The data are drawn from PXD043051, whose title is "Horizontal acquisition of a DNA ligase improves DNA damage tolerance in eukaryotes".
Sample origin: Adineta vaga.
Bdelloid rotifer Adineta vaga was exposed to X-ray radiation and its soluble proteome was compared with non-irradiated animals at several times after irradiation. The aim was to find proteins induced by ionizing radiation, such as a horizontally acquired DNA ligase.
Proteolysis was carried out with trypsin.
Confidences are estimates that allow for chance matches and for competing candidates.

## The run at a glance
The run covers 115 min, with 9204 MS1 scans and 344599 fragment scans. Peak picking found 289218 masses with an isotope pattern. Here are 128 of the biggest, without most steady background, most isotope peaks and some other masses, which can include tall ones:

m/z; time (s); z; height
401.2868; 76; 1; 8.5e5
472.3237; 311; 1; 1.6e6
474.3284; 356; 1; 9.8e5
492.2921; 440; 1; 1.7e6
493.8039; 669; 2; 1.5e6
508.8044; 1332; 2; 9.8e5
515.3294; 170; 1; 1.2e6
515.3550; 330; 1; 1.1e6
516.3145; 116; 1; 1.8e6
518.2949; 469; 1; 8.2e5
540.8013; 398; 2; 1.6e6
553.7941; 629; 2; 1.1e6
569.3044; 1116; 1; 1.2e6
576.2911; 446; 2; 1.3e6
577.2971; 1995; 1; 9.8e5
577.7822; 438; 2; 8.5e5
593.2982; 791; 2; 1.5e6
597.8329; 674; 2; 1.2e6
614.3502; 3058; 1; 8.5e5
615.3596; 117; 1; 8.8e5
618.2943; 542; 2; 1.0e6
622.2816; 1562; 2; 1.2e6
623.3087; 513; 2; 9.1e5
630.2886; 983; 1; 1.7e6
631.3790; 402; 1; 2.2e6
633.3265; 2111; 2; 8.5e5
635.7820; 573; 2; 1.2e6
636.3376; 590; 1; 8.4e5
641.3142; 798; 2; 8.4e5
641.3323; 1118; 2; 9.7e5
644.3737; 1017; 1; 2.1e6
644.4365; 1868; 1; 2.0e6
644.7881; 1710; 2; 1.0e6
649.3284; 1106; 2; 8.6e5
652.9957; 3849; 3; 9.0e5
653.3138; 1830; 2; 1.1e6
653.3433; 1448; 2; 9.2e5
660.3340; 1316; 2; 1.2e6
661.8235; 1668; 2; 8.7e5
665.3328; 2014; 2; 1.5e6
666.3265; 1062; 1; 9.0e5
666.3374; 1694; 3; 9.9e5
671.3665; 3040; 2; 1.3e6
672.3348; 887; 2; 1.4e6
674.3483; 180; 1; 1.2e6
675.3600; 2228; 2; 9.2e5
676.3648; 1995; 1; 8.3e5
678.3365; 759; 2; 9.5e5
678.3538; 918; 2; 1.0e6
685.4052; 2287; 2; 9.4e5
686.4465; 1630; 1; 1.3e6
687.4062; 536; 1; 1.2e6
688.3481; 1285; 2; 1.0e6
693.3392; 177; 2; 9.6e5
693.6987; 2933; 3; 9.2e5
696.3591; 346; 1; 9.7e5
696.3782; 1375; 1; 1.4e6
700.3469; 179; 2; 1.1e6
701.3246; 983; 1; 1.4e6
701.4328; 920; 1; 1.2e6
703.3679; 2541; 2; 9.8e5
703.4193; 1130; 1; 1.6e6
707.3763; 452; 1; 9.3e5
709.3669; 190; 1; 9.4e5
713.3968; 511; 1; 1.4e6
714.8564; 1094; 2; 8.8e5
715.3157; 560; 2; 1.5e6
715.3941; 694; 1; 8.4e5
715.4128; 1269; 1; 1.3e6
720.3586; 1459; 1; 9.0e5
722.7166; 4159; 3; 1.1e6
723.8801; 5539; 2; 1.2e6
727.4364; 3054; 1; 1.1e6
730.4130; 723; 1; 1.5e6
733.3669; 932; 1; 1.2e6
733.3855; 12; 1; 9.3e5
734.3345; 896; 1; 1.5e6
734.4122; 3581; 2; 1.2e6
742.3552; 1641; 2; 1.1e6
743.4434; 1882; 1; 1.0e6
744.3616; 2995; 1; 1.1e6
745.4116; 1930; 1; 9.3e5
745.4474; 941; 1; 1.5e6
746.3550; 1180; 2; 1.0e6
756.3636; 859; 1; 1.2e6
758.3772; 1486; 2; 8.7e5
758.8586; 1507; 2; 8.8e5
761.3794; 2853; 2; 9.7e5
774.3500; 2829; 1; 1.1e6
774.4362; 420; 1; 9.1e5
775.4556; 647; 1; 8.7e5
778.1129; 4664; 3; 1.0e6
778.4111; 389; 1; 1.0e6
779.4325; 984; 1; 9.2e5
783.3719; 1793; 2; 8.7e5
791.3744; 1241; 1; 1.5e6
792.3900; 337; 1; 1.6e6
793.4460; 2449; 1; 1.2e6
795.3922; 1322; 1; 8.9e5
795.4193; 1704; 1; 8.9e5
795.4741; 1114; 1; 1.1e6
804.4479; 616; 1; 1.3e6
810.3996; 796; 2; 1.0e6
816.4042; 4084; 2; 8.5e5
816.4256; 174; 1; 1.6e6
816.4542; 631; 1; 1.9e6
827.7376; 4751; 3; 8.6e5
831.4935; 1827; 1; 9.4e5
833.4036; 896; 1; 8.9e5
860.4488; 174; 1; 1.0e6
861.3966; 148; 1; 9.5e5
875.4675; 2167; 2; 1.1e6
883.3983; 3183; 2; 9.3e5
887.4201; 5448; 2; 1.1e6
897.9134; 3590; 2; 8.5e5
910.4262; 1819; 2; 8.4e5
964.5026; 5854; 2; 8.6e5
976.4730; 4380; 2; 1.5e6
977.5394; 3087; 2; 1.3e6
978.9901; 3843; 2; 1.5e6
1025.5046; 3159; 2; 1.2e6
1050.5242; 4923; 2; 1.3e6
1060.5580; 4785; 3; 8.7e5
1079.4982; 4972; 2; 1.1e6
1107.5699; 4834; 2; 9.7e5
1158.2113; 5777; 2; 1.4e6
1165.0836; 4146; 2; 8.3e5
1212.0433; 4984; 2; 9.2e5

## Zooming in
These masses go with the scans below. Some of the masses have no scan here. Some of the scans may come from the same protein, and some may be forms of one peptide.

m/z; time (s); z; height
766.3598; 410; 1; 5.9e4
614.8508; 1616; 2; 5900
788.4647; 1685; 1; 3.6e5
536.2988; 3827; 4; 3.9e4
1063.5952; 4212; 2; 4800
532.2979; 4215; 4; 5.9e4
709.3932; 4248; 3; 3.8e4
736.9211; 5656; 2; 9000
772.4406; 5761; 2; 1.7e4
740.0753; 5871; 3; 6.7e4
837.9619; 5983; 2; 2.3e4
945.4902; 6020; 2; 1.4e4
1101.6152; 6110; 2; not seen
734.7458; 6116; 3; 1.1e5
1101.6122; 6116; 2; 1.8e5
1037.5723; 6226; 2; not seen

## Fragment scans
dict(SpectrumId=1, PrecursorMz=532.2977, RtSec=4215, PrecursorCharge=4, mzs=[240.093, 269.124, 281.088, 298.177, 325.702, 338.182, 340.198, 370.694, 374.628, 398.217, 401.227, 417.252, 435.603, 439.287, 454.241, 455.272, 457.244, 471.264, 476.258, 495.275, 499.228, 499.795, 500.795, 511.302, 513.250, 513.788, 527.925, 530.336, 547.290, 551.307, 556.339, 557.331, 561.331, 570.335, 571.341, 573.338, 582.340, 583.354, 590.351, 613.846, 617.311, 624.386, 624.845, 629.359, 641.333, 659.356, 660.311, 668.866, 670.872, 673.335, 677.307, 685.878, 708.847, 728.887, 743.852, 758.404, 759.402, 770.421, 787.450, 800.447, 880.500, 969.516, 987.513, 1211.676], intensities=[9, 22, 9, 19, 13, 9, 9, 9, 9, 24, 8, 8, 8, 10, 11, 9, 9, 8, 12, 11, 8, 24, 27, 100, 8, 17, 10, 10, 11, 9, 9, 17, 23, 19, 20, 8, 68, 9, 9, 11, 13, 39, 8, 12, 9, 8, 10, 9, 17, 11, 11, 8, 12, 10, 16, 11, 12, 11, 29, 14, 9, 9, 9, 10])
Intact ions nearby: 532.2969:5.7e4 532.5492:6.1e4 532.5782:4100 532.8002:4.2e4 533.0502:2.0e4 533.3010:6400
Top candidate: ERPAKPISFLAEYLLNHK
P(correct): 99%
Protein: Dpy-30-like protein (EDS130_LOCUS11444, A0A814BXF8, Adineta ricciae)
Labelled peaks:
m/z 398.217: y3
m/z 511.302: y4
m/z 624.386: y5
m/z 787.450: y6
m/z 454.241: b4
m/z 582.340: b5
m/z 340.198: b6^2+
m/z 513.788: b9^2+
m/z 570.335: b10^2+
m/z 770.421: y6-NH3
m/z 969.516: y8-H2O
m/z 659.356: y11-NH3^2+
m/z 269.124: b2-NH3
m/z 561.331: b10-H2O^2+
m/z 298.177: int PIS

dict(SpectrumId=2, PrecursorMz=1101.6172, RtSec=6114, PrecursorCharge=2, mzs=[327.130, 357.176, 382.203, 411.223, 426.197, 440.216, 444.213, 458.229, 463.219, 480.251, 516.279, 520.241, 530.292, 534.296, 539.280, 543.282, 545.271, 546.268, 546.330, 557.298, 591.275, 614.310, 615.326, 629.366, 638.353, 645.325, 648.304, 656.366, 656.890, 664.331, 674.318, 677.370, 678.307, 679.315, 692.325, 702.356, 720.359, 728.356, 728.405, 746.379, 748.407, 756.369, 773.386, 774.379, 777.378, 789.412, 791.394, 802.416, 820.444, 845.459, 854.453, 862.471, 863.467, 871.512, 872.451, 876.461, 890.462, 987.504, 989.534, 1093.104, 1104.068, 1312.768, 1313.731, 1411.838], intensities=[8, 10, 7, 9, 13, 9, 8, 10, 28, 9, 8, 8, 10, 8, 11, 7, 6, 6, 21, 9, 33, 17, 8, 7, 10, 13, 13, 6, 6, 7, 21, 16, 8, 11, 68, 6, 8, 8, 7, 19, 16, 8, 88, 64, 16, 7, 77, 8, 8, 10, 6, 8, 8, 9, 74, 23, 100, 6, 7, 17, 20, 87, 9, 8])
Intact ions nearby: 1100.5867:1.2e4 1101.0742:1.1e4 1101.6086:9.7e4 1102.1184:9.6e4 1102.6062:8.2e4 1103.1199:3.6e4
Top candidate: AYLDQTVVPILLQAMSQLAK
P(correct): 99%
Protein: Dpy-30-like protein (EDS130_LOCUS11444, A0A814BXF8, Adineta ricciae)
Labelled peaks:
m/z 546.330: y5
m/z 677.370: y6
m/z 748.407: y7
m/z 876.461: y8
m/z 989.534: y9
m/z 1312.768: y12
m/z 656.890: y12^2+
m/z 1411.838: y13
m/z 463.219: b4
m/z 591.275: b5
m/z 692.325: b6
m/z 791.394: b7
m/z 890.462: b8
m/z 987.504: b9
m/z 674.318: b6-H2O
m/z 773.386: b7-H2O
m/z 774.379: b7-NH3
m/z 872.451: b8-H2O
m/z 664.331: a6
m/z 862.471: a8
m/z 1093.104: p-NH3^2+
m/z 357.176: int LDQ
m/z 444.213: int DQTV
m/z 520.241: int YLDQ
m/z 863.467: a8 M+1

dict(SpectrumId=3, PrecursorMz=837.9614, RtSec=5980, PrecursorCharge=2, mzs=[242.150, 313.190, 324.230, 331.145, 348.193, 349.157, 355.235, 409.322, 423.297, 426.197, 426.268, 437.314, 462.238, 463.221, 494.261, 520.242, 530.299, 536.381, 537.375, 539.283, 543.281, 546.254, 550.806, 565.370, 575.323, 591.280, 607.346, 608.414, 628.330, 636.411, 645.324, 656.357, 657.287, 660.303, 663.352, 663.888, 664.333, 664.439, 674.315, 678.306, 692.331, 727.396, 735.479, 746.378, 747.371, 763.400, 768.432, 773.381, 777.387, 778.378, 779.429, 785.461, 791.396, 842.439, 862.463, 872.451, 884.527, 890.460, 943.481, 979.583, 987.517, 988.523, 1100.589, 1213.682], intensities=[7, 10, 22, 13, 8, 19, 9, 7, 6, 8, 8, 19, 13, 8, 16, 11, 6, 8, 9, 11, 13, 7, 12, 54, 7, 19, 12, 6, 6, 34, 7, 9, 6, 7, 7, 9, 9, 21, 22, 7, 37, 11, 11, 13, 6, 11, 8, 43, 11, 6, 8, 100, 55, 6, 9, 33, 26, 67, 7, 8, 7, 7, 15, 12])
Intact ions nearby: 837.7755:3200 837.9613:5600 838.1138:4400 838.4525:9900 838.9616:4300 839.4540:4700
Relative to scan 2, the neutral mass is about 527.31 Da lighter. Shared peaks include scan 2's b4, b5, b6, b7, b8 and b9. Shifted by that mass: scan 2's y8 to 349.157 (y3 here), y12 to 785.461 (y7 here), y13 to 884.527 (y8 here).
Top candidate: AYLDQTVVPILLQAM
P(correct): 99%
Protein: Dpy-30-like protein (EDS130_LOCUS11444, A0A814BXF8, Adineta ricciae)
Labelled peaks:
m/z 349.157: y3
m/z 462.238: y4
m/z 575.323: y5
m/z 785.461: y7
m/z 884.527: y8
m/z 348.193: b3
m/z 463.221: b4
m/z 591.280: b5
m/z 692.331: b6
m/z 791.396: b7
m/z 890.460: b8
m/z 987.517: b9
m/z 1100.589: b10
m/z 1213.682: b11
m/z 331.145: y3-H2O
m/z 768.432: y7-NH3
m/z 674.315: b6-H2O
m/z 773.381: b7-H2O
m/z 872.451: b8-H2O
m/z 664.333: a6
m/z 763.400: a7
m/z 862.463: a8
m/z 242.150: int LQ
m/z 313.190: int LQA
m/z 324.230: int PIL
m/z 355.235: int LLQ
m/z 423.297: int VPIL
m/z 437.314: int PILL
m/z 520.242: int YLDQ
m/z 565.370: int PILLQ
m/z 636.411: int PILLQA
m/z 988.523: b9 M+1

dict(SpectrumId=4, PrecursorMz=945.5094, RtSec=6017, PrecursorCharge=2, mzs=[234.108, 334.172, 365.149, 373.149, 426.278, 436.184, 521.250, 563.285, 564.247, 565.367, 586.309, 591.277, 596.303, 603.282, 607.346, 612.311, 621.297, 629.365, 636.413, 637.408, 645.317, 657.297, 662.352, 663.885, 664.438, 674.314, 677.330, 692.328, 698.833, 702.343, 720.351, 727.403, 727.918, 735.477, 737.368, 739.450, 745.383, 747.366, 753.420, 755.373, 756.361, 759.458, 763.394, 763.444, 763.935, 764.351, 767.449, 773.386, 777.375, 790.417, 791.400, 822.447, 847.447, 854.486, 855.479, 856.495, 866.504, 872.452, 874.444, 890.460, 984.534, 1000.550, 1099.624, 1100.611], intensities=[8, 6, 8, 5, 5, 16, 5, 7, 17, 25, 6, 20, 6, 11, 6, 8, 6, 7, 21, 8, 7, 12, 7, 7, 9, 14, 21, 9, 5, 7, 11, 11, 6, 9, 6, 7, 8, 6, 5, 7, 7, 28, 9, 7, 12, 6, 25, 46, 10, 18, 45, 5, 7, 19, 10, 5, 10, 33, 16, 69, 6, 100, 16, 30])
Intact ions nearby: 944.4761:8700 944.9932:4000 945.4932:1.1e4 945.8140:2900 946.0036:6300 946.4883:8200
Compared with scan 3, this peptide measures about 215.10 Da heavier. The peaks in common include scan 3's b5, b6, b7, b8 and b10. Moved by the same mass: that scan's y3 to 564.247 (y5 here), y4 to 677.330 (y6 here), y5 to 790.417 (y7 here), y7 to 1000.550 (y9 here), y8 to 1099.624 (y10 here).
Top candidate: AYLDQTVVPILLQAMSQ
P(correct): 99%
Protein: Dpy-30-like protein (EDS130_LOCUS11444, A0A814BXF8, Adineta ricciae)
Labelled peaks:
m/z 234.108: y2
m/z 365.149: y3
m/z 436.184: y4
m/z 564.247: y5
m/z 677.330: y6
m/z 790.417: y7
m/z 1000.550: y9
m/z 1099.624: y10
m/z 591.277: b5
m/z 692.328: b6
m/z 791.400: b7
m/z 890.460: b8
m/z 1100.611: b10
m/z 674.314: b6-H2O
m/z 773.386: b7-H2O
m/z 872.452: b8-H2O
m/z 563.285: a5
m/z 636.413: int PILLQA

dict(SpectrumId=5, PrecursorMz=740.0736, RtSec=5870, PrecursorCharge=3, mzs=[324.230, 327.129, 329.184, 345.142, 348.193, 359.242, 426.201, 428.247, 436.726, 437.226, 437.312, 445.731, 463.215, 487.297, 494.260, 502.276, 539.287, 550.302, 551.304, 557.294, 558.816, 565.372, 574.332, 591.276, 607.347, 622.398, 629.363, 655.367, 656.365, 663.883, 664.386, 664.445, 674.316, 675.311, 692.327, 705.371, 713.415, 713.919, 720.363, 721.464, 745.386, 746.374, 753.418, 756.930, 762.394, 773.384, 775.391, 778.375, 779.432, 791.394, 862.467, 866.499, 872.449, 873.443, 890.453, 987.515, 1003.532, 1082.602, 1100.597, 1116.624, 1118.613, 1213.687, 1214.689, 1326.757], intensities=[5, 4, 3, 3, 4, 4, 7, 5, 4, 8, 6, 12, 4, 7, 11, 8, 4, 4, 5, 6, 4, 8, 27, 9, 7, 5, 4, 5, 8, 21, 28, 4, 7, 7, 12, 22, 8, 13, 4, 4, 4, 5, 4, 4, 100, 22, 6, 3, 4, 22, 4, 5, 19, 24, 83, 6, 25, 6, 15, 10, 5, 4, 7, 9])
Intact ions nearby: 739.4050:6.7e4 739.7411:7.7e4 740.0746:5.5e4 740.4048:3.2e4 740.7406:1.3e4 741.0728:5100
Relative to scan 2, the neutral mass is about 15.98 Da heavier. Shared peaks include scan 2's b4, b5, b6, b7, b8 and b9.
Top candidate: AYLDQTVVPILLQAM[+15.9949]SQLAK
P(correct): 99%
Protein: Dpy-30-like protein (EDS130_LOCUS11444, A0A814BXF8, Adineta ricciae)
Labelled peaks:
m/z 1118.613: y10
m/z 348.193: b3
m/z 463.215: b4
m/z 591.276: b5
m/z 692.327: b6
m/z 791.394: b7
m/z 890.453: b8
m/z 987.515: b9
m/z 1100.597: b10
m/z 1213.687: b11
m/z 1326.757: b12
m/z 629.363: y6-CH4SO
m/z 746.374: y7-H2O
m/z 494.260: y9-H2O^2+
m/z 551.304: y10-NH3^2+
m/z 1214.689: y11-NH3
m/z 607.347: y11-H2O^2+
m/z 656.365: y12-NH3^2+
m/z 674.316: b6-H2O
m/z 675.311: b6-NH3
m/z 773.384: b7-H2O
m/z 872.449: b8-H2O
m/z 873.443: b8-NH3
m/z 1082.602: b10-H2O
m/z 862.467: a8
m/z 324.230: int PIL
m/z 327.129: int DQT-H2O
m/z 329.184: int QTV
m/z 345.142: int DQT
m/z 428.247: int QTVV
m/z 437.312: int PILL
m/z 565.372: int PILLQ

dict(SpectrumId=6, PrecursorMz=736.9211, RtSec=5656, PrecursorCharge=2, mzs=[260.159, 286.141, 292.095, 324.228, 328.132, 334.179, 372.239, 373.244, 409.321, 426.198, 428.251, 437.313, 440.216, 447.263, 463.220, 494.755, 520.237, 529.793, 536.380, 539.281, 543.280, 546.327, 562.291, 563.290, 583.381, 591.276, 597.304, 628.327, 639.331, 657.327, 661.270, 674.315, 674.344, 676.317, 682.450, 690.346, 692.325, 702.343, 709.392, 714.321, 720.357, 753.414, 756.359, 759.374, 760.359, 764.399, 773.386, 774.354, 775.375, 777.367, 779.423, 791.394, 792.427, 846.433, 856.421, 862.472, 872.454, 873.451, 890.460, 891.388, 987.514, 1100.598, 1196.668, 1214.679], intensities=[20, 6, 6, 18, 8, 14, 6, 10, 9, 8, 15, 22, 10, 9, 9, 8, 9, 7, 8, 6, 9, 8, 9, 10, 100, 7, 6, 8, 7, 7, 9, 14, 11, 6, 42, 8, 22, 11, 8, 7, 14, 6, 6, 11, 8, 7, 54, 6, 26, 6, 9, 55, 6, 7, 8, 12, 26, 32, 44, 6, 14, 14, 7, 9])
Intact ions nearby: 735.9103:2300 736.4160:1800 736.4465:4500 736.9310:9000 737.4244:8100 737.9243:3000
Compared with scan 3, the neutral mass is about 202.08 Da lighter. Shared peaks include scan 3's b4, b5, b6, b7, b8, b9 and b10. Moved by the same mass: that scan's y4 to 260.159 (y2 here), y5 to 373.244 (y3 here), y7 to 583.381 (y5 here), y8 to 682.450 (y6 here).
Top candidate: AYLDQTVVPILLQ
P(correct): 99%
Protein: Dpy-30-like protein (EDS130_LOCUS11444, A0A814BXF8, Adineta ricciae)
Labelled peaks:
m/z 260.159: y2
m/z 373.244: y3
m/z 583.381: y5
m/z 682.450: y6
m/z 463.220: b4
m/z 591.276: b5
m/z 692.325: b6
m/z 791.394: b7
m/z 890.460: b8
m/z 987.514: b9
m/z 1100.598: b10
m/z 674.315: b6-H2O
m/z 773.386: b7-H2O
m/z 872.454: b8-H2O
m/z 862.472: a8
m/z 324.228: int PIL
m/z 428.251: int QTVV
m/z 437.313: int PILL
m/z 520.237: int YLDQ

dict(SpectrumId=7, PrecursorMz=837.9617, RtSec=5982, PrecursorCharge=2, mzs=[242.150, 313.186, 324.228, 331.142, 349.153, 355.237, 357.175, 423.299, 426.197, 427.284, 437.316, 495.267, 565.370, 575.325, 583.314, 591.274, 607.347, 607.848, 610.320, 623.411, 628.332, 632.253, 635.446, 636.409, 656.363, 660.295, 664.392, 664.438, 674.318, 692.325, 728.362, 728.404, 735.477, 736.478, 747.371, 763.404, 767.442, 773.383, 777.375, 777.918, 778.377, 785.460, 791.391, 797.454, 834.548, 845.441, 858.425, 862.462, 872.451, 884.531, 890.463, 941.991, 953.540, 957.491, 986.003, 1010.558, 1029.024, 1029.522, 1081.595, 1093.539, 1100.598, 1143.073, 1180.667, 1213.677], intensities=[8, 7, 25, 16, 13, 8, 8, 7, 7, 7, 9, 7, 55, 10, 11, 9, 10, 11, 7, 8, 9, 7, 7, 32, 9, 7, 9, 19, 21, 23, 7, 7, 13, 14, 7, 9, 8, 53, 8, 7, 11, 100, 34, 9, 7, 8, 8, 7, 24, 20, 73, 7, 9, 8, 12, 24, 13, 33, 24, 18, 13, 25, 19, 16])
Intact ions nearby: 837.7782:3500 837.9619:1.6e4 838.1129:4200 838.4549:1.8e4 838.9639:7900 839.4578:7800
The same precursor as scan 3 and at about the same time. Recurring here: scan 3's b7, b8, b10, b11, y3, y5, y7 and y8.
Top candidate: AYLDQTVVPILLQAM
P(correct): 99%
Protein: Dpy-30-like protein (EDS130_LOCUS11444, A0A814BXF8, Adineta ricciae)
Labelled peaks:
m/z 349.153: y3
m/z 575.325: y5
m/z 785.460: y7
m/z 884.531: y8
m/z 591.274: b5
m/z 692.325: b6
m/z 791.391: b7
m/z 890.463: b8
m/z 1100.598: b10
m/z 1213.677: b11
m/z 331.142: y3-H2O
m/z 674.318: b6-H2O
m/z 773.383: b7-H2O
m/z 872.451: b8-H2O
m/z 763.404: a7
m/z 862.462: a8
m/z 313.186: int LQA
m/z 324.228: int PIL
m/z 355.237: int LLQ
m/z 357.175: int LDQ
m/z 423.299: int VPIL
m/z 437.316: int PILL
m/z 565.370: int PILLQ
m/z 636.409: int PILLQA

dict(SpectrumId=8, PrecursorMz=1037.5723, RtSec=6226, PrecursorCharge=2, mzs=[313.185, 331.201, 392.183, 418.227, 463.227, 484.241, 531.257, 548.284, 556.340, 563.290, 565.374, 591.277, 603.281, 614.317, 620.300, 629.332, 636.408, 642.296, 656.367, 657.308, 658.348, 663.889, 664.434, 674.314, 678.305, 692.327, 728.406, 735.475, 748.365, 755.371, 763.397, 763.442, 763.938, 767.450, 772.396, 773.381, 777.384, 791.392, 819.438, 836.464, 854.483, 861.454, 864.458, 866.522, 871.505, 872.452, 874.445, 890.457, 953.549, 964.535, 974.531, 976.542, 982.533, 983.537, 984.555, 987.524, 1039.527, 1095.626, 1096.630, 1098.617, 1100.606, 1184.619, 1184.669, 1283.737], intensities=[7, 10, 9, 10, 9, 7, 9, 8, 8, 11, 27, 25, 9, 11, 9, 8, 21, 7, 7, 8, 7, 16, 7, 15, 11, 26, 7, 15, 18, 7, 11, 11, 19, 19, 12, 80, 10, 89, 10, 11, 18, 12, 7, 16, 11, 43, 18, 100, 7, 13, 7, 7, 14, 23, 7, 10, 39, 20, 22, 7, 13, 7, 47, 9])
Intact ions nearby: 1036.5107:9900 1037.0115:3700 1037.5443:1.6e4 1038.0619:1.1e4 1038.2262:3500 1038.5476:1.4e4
Against scan 2, the neutral mass is about 128.09 Da lighter. Recurring here: scan 2's b4, b5, b6, b7, b8 and b9. Moved by the same mass: scan 2's y8 to 748.365 (y7 here), y9 to 861.454 (y8 here), y12 to 1184.669 (y11 here), y13 to 1283.737 (y12 here).
Top candidate: AYLDQTVVPILLQAMSQLA
P(correct): 99%
Protein: Dpy-30-like protein (EDS130_LOCUS11444, A0A814BXF8, Adineta ricciae)
Labelled peaks:
m/z 331.201: y3
m/z 418.227: y4
m/z 620.300: y6
m/z 748.365: y7
m/z 861.454: y8
m/z 974.531: y9
m/z 1184.669: y11
m/z 1283.737: y12
m/z 463.227: b4
m/z 591.277: b5
m/z 692.327: b6
m/z 791.392: b7
m/z 890.457: b8
m/z 987.524: b9
m/z 1100.606: b10
m/z 313.185: y3-H2O
m/z 531.257: y5-H2O
m/z 603.281: y6-NH3
m/z 674.314: b6-H2O
m/z 773.381: b7-H2O
m/z 872.452: b8-H2O
m/z 763.397: a7
m/z 392.183: int YLD
m/z 565.374: int PILLQ
m/z 636.408: int PILLQA

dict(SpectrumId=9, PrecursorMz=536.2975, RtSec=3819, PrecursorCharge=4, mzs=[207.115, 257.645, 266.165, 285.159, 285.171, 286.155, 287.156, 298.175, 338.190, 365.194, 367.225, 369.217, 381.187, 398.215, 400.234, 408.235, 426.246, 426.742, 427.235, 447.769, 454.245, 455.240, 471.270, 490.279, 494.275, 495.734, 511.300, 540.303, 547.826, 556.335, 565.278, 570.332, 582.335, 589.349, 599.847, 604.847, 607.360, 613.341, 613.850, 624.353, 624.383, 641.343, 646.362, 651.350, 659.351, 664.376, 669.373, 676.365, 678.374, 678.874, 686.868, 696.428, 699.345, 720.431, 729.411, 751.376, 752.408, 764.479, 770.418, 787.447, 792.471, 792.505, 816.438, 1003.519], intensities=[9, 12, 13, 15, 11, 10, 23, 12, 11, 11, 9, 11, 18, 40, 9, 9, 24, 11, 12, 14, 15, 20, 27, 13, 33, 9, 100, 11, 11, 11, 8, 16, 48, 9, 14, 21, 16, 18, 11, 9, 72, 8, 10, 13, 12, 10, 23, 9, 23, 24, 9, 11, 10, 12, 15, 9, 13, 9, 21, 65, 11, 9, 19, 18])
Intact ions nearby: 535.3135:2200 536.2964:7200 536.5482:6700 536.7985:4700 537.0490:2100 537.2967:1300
Top candidate: no reliable match

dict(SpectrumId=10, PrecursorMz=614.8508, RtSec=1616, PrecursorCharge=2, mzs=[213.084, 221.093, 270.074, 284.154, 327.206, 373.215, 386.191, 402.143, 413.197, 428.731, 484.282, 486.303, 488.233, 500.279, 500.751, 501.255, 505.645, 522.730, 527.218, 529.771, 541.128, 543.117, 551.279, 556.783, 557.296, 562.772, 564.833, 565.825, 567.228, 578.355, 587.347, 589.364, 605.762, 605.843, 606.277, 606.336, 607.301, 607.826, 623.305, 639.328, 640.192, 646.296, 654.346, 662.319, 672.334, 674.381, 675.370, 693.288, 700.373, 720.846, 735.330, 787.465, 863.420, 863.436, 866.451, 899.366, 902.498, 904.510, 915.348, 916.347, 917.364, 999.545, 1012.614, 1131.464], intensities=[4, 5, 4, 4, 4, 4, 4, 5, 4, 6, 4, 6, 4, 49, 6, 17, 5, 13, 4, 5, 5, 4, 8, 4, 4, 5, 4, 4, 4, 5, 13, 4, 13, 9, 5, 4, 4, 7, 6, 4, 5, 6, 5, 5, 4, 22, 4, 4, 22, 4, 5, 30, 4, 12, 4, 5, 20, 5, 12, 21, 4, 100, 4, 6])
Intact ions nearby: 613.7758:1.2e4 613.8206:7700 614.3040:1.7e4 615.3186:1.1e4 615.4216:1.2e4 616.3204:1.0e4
Top candidate: TKPDLSTLPTR
P(correct): 99%
Protein: Dpy-30-like protein (EDS130_LOCUS11444, A0A814BXF8, Adineta ricciae)
Labelled peaks:
m/z 373.215: y3
m/z 486.303: y4
m/z 587.347: y5
m/z 674.381: y6
m/z 787.465: y7
m/z 902.498: y8
m/z 999.545: y9
m/z 500.279: y9^2+
m/z 327.206: b3
m/z 605.843: p-H2O^2+
m/z 606.336: p-NH3^2+
m/z 213.084: int PD

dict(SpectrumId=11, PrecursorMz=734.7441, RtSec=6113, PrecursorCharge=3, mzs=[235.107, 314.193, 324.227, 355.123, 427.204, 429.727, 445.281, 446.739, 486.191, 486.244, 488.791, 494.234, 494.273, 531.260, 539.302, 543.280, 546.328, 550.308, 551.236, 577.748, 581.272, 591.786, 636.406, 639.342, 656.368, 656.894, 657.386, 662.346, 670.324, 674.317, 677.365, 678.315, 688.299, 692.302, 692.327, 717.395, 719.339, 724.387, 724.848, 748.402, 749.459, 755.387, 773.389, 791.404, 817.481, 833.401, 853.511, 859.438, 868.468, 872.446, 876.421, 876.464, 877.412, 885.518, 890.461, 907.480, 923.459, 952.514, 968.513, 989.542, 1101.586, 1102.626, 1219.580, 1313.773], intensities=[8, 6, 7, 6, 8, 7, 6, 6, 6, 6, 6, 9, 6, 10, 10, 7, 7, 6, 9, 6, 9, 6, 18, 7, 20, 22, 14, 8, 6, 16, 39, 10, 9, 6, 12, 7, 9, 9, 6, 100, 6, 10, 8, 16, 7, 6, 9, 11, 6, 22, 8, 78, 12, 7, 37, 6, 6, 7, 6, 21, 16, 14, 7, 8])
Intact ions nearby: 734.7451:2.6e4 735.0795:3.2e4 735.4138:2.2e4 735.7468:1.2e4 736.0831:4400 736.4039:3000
The same neutral mass as scan 2, at another charge and at about the same time. The peaks in common include that scan's b7, b8, y5, y6, y7, y8, y9 and y12^2+.
Top candidate: AYLDQTVVPILLQAMSQLAK
P(correct): 99%
Protein: Dpy-30-like protein (EDS130_LOCUS11444, A0A814BXF8, Adineta ricciae)
Labelled peaks:
m/z 546.328: y5
m/z 677.365: y6
m/z 748.402: y7
m/z 876.464: y8
m/z 989.542: y9
m/z 1102.626: y10
m/z 656.894: y12^2+
m/z 235.107: b2
m/z 692.327: b6
m/z 791.404: b7
m/z 890.461: b8
m/z 859.438: y8-NH3
m/z 429.727: y8-H2O^2+
m/z 674.317: b6-H2O
m/z 773.389: b7-H2O
m/z 872.446: b8-H2O
m/z 324.227: int PIL
m/z 636.406: int PILLQA

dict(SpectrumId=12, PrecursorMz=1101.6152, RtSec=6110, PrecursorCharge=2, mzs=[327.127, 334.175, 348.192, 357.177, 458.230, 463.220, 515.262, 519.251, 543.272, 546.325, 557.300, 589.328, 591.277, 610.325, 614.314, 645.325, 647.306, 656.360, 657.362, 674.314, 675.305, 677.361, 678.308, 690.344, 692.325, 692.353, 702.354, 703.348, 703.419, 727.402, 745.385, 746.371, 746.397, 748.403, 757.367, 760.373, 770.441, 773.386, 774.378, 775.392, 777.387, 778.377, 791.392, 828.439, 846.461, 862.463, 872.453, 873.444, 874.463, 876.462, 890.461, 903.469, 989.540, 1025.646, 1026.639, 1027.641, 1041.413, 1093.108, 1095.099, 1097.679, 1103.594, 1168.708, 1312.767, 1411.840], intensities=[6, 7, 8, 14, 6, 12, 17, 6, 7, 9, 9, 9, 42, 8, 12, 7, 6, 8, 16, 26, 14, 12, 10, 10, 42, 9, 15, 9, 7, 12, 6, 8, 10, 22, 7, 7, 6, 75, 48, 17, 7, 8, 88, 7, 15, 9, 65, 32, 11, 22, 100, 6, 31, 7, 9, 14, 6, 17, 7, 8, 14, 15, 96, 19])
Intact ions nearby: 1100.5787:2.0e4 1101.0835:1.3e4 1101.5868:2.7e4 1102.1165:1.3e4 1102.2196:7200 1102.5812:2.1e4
Same precursor as scan 2 and at about the same time. The peaks in common include scan 2's b8, y5, y6, y7, y8, y9, y12 and y13.
Top candidate: AYLDQTVVPILLQAMSQLAK
P(correct): 99%
Protein: Dpy-30-like protein (EDS130_LOCUS11444, A0A814BXF8, Adineta ricciae)
Labelled peaks:
m/z 546.325: y5
m/z 677.361: y6
m/z 748.403: y7
m/z 876.462: y8
m/z 989.540: y9
m/z 1312.767: y12
m/z 1411.840: y13
m/z 348.192: b3
m/z 463.220: b4
m/z 591.277: b5
m/z 692.325: b6
m/z 791.392: b7
m/z 890.461: b8
m/z 674.314: b6-H2O
m/z 675.305: b6-NH3
m/z 773.386: b7-H2O
m/z 872.453: b8-H2O
m/z 862.463: a8
m/z 1093.108: p-NH3^2+
m/z 357.177: int LDQ

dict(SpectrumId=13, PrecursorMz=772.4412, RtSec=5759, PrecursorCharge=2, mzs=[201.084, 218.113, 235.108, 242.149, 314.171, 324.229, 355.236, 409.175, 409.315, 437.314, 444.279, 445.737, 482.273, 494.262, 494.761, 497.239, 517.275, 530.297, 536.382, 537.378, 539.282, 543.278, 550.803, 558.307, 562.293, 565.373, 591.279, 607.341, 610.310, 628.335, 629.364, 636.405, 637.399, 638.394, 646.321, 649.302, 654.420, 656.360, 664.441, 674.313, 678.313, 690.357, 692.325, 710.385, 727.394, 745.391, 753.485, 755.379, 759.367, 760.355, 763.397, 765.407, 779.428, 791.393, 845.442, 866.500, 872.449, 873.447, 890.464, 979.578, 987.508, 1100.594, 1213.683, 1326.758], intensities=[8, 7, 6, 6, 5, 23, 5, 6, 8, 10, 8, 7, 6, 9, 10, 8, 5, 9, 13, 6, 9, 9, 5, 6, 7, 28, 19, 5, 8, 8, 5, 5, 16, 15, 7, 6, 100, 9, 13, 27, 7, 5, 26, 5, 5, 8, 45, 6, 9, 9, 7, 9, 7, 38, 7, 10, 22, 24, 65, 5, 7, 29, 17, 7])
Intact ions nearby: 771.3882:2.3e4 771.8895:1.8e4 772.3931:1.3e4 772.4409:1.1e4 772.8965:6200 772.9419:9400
Compared with scan 6, the neutral mass is about 71.04 Da heavier. Shared peaks include scan 6's b5, b6, b7, b8, b9 and b10. Moved by the same mass: that scan's y3 to 444.279 (y4 here), y5 to 654.420 (y6 here), y6 to 753.485 (y7 here).
Top candidate: AYLDQTVVPILLQA
P(correct): 99%
Protein: Dpy-30-like protein (EDS130_LOCUS11444, A0A814BXF8, Adineta ricciae)
Labelled peaks:
m/z 218.113: y2
m/z 444.279: y4
m/z 654.420: y6
m/z 753.485: y7
m/z 235.108: b2
m/z 591.279: b5
m/z 692.325: b6
m/z 791.393: b7
m/z 890.464: b8
m/z 987.508: b9
m/z 1100.594: b10
m/z 1213.683: b11
m/z 1326.758: b12
m/z 201.084: y2-NH3
m/z 314.171: y3-NH3
m/z 637.399: y6-NH3
m/z 674.313: b6-H2O
m/z 872.449: b8-H2O
m/z 873.447: b8-NH3
m/z 763.397: a7
m/z 242.149: int LQ
m/z 324.229: int PIL
m/z 355.236: int LLQ
m/z 437.314: int PILL
m/z 565.373: int PILLQ

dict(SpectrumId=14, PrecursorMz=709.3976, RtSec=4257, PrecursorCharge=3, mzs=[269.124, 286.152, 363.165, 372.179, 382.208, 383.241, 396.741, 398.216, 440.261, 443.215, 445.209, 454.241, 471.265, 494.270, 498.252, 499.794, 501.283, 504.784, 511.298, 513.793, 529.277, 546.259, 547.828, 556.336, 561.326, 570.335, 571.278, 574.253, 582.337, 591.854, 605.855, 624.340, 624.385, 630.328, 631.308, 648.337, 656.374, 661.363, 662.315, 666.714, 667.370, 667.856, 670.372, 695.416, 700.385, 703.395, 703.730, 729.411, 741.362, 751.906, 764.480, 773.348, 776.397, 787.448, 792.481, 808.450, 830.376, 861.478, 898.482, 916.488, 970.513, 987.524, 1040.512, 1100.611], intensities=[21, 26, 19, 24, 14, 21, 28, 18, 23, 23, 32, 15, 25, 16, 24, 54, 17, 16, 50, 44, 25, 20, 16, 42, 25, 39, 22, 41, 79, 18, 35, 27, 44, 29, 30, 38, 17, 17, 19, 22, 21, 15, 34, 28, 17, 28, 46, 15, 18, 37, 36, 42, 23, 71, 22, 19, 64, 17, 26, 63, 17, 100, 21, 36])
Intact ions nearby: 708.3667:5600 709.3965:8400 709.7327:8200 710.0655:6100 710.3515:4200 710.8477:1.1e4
Same neutral mass as scan 1, at another charge. The peaks in common include scan 1's b4, b5, b9^2+, b10^2+, y3, y4, y5 and y6.
Top candidate: ERPAKPISFLAEYLLNHK
P(correct): 99%
Protein: Dpy-30-like protein (EDS130_LOCUS11444, A0A814BXF8, Adineta ricciae)
Labelled peaks:
m/z 398.216: y3
m/z 511.298: y4
m/z 624.385: y5
m/z 787.448: y6
m/z 916.488: y7
m/z 987.524: y8
m/z 494.270: y8^2+
m/z 1100.611: y9
m/z 624.340: y10^2+
m/z 667.856: y11^2+
m/z 286.152: b2
m/z 454.241: b4
m/z 582.337: b5
m/z 792.481: b7
m/z 396.741: b7^2+
m/z 440.261: b8^2+
m/z 513.793: b9^2+
m/z 570.335: b10^2+
m/z 605.855: b11^2+
m/z 670.372: b12^2+
m/z 751.906: b13^2+
m/z 808.450: b14^2+
m/z 898.482: y7-H2O
m/z 970.513: y8-NH3
m/z 269.124: b2-NH3
m/z 504.784: b9-H2O^2+
m/z 561.326: b10-H2O^2+
m/z 661.363: b12-H2O^2+
m/z 764.480: a7
m/z 703.395: p-H2O^3+
m/z 703.730: p-NH3^3+

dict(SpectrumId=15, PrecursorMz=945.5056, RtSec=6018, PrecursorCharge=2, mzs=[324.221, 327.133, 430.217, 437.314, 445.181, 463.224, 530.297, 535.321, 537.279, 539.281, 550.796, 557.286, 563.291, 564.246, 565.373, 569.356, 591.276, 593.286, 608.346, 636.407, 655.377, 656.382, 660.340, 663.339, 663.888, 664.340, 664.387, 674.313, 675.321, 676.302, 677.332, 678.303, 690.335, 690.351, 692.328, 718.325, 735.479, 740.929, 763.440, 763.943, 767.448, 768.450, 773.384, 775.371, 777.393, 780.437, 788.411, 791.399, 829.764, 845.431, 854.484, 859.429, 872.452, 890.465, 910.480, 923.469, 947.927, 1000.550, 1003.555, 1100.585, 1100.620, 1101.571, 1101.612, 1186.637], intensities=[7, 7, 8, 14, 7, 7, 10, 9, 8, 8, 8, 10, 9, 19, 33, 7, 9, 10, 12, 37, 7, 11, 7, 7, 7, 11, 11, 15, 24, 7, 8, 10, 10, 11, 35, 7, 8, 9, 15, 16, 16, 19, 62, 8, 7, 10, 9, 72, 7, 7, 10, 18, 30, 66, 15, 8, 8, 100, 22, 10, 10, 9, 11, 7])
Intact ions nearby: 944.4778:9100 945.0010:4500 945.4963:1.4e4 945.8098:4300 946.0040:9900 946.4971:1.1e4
The same precursor as scan 4 and at about the same time. Recurring here: scan 4's b5, b6, b7, b8, y5, y6 and y9.
Top candidate: AYLDQTVVPILLQAMSQ
P(correct): 99%
Protein: Dpy-30-like protein (EDS130_LOCUS11444, A0A814BXF8, Adineta ricciae)
Labelled peaks:
m/z 564.246: y5
m/z 677.332: y6
m/z 1000.550: y9
m/z 463.224: b4
m/z 591.276: b5
m/z 692.328: b6
m/z 791.399: b7
m/z 890.465: b8
m/z 1100.585: b10
m/z 674.313: b6-H2O
m/z 773.384: b7-H2O
m/z 872.452: b8-H2O
m/z 437.314: int PILL
m/z 565.373: int PILLQ
m/z 636.407: int PILLQA

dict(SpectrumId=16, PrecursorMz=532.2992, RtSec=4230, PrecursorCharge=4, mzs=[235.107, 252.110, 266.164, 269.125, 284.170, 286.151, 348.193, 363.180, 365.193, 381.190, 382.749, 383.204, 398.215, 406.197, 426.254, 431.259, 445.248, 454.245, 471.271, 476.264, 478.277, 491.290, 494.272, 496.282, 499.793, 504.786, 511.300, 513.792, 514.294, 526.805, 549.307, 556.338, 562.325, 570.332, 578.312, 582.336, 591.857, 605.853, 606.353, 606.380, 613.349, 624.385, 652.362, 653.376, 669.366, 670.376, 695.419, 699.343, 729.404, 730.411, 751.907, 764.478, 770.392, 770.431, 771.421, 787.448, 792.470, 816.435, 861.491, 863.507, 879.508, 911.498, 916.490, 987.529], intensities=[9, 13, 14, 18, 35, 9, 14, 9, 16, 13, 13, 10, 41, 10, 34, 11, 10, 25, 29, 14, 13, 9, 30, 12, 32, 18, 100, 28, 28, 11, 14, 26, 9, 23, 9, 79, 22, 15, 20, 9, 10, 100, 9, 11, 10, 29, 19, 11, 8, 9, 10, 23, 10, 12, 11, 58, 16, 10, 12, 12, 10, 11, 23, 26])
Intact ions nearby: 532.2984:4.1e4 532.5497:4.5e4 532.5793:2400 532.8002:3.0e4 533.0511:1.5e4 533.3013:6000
The same neutral mass as scan 14, at another charge and at about the same time. The peaks in common include that scan's b13^2+, y3, y4, y5, y6, y7, y8 and y8^2+.
Top candidate: ERPAKPISFLAEYLLNHK
P(correct): 99%
Protein: Dpy-30-like protein (EDS130_LOCUS11444, A0A814BXF8, Adineta ricciae)
Labelled peaks:
m/z 284.170: y2
m/z 398.215: y3
m/z 511.300: y4
m/z 624.385: y5
m/z 787.448: y6
m/z 916.490: y7
m/z 987.529: y8
m/z 494.272: y8^2+
m/z 286.151: b2
m/z 383.204: b3
m/z 454.245: b4
m/z 582.336: b5
m/z 792.470: b7
m/z 879.508: b8
m/z 513.792: b9^2+
m/z 570.332: b10^2+
m/z 605.853: b11^2+
m/z 670.376: b12^2+
m/z 751.907: b13^2+
m/z 266.164: y2-H2O
m/z 381.190: y3-NH3
m/z 770.431: y6-NH3
m/z 269.125: b2-NH3
m/z 365.193: b3-H2O
m/z 861.491: b8-H2O
m/z 504.786: b9-H2O^2+
m/z 764.478: a7
m/z 235.107: int SF
m/z 252.110: int NH
m/z 348.193: int ISF
m/z 406.197: int EYL
m/z 445.248: int PISF
m/z 478.277: int LLNH
m/z 514.294: b9^2+ M+1
m/z 606.353: b11^2+ M+1

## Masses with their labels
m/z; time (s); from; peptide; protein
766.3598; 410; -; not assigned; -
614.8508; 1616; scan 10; TKPDLSTLPTR; Dpy-30-like protein (A0A814BXF8)
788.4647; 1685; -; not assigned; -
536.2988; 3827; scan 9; not assigned; -
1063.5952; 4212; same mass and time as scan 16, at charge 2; ERPAKPISFLAEYLLNHK; Dpy-30-like protein (A0A814BXF8)
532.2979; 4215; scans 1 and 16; ERPAKPISFLAEYLLNHK; Dpy-30-like protein (A0A814BXF8)
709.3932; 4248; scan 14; ERPAKPISFLAEYLLNHK; Dpy-30-like protein (A0A814BXF8)
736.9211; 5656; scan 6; AYLDQTVVPILLQ; Dpy-30-like protein (A0A814BXF8)
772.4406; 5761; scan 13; AYLDQTVVPILLQA; Dpy-30-like protein (A0A814BXF8)
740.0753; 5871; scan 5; AYLDQTVVPILLQAM[+15.9949]SQLAK; Dpy-30-like protein (A0A814BXF8)
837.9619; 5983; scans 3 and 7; AYLDQTVVPILLQAM; Dpy-30-like protein (A0A814BXF8)
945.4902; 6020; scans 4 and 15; AYLDQTVVPILLQAMSQ; Dpy-30-like protein (A0A814BXF8)
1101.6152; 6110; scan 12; AYLDQTVVPILLQAMSQLAK; Dpy-30-like protein (A0A814BXF8)
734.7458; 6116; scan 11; AYLDQTVVPILLQAMSQLAK; Dpy-30-like protein (A0A814BXF8)
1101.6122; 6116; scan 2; AYLDQTVVPILLQAMSQLAK; Dpy-30-like protein (A0A814BXF8)
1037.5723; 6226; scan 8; AYLDQTVVPILLQAMSQLA; Dpy-30-like protein (A0A814BXF8)

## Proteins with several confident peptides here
- Scans 1, 2, 3, 4, 5, 6, 7, 8, 10, 11, 12, 13, 14, 15 and 16: 8 peptides of Dpy-30-like protein (EDS130_LOCUS11444, A0A814BXF8, Adineta ricciae). These scans cover residues 65-113 of its 118 residues.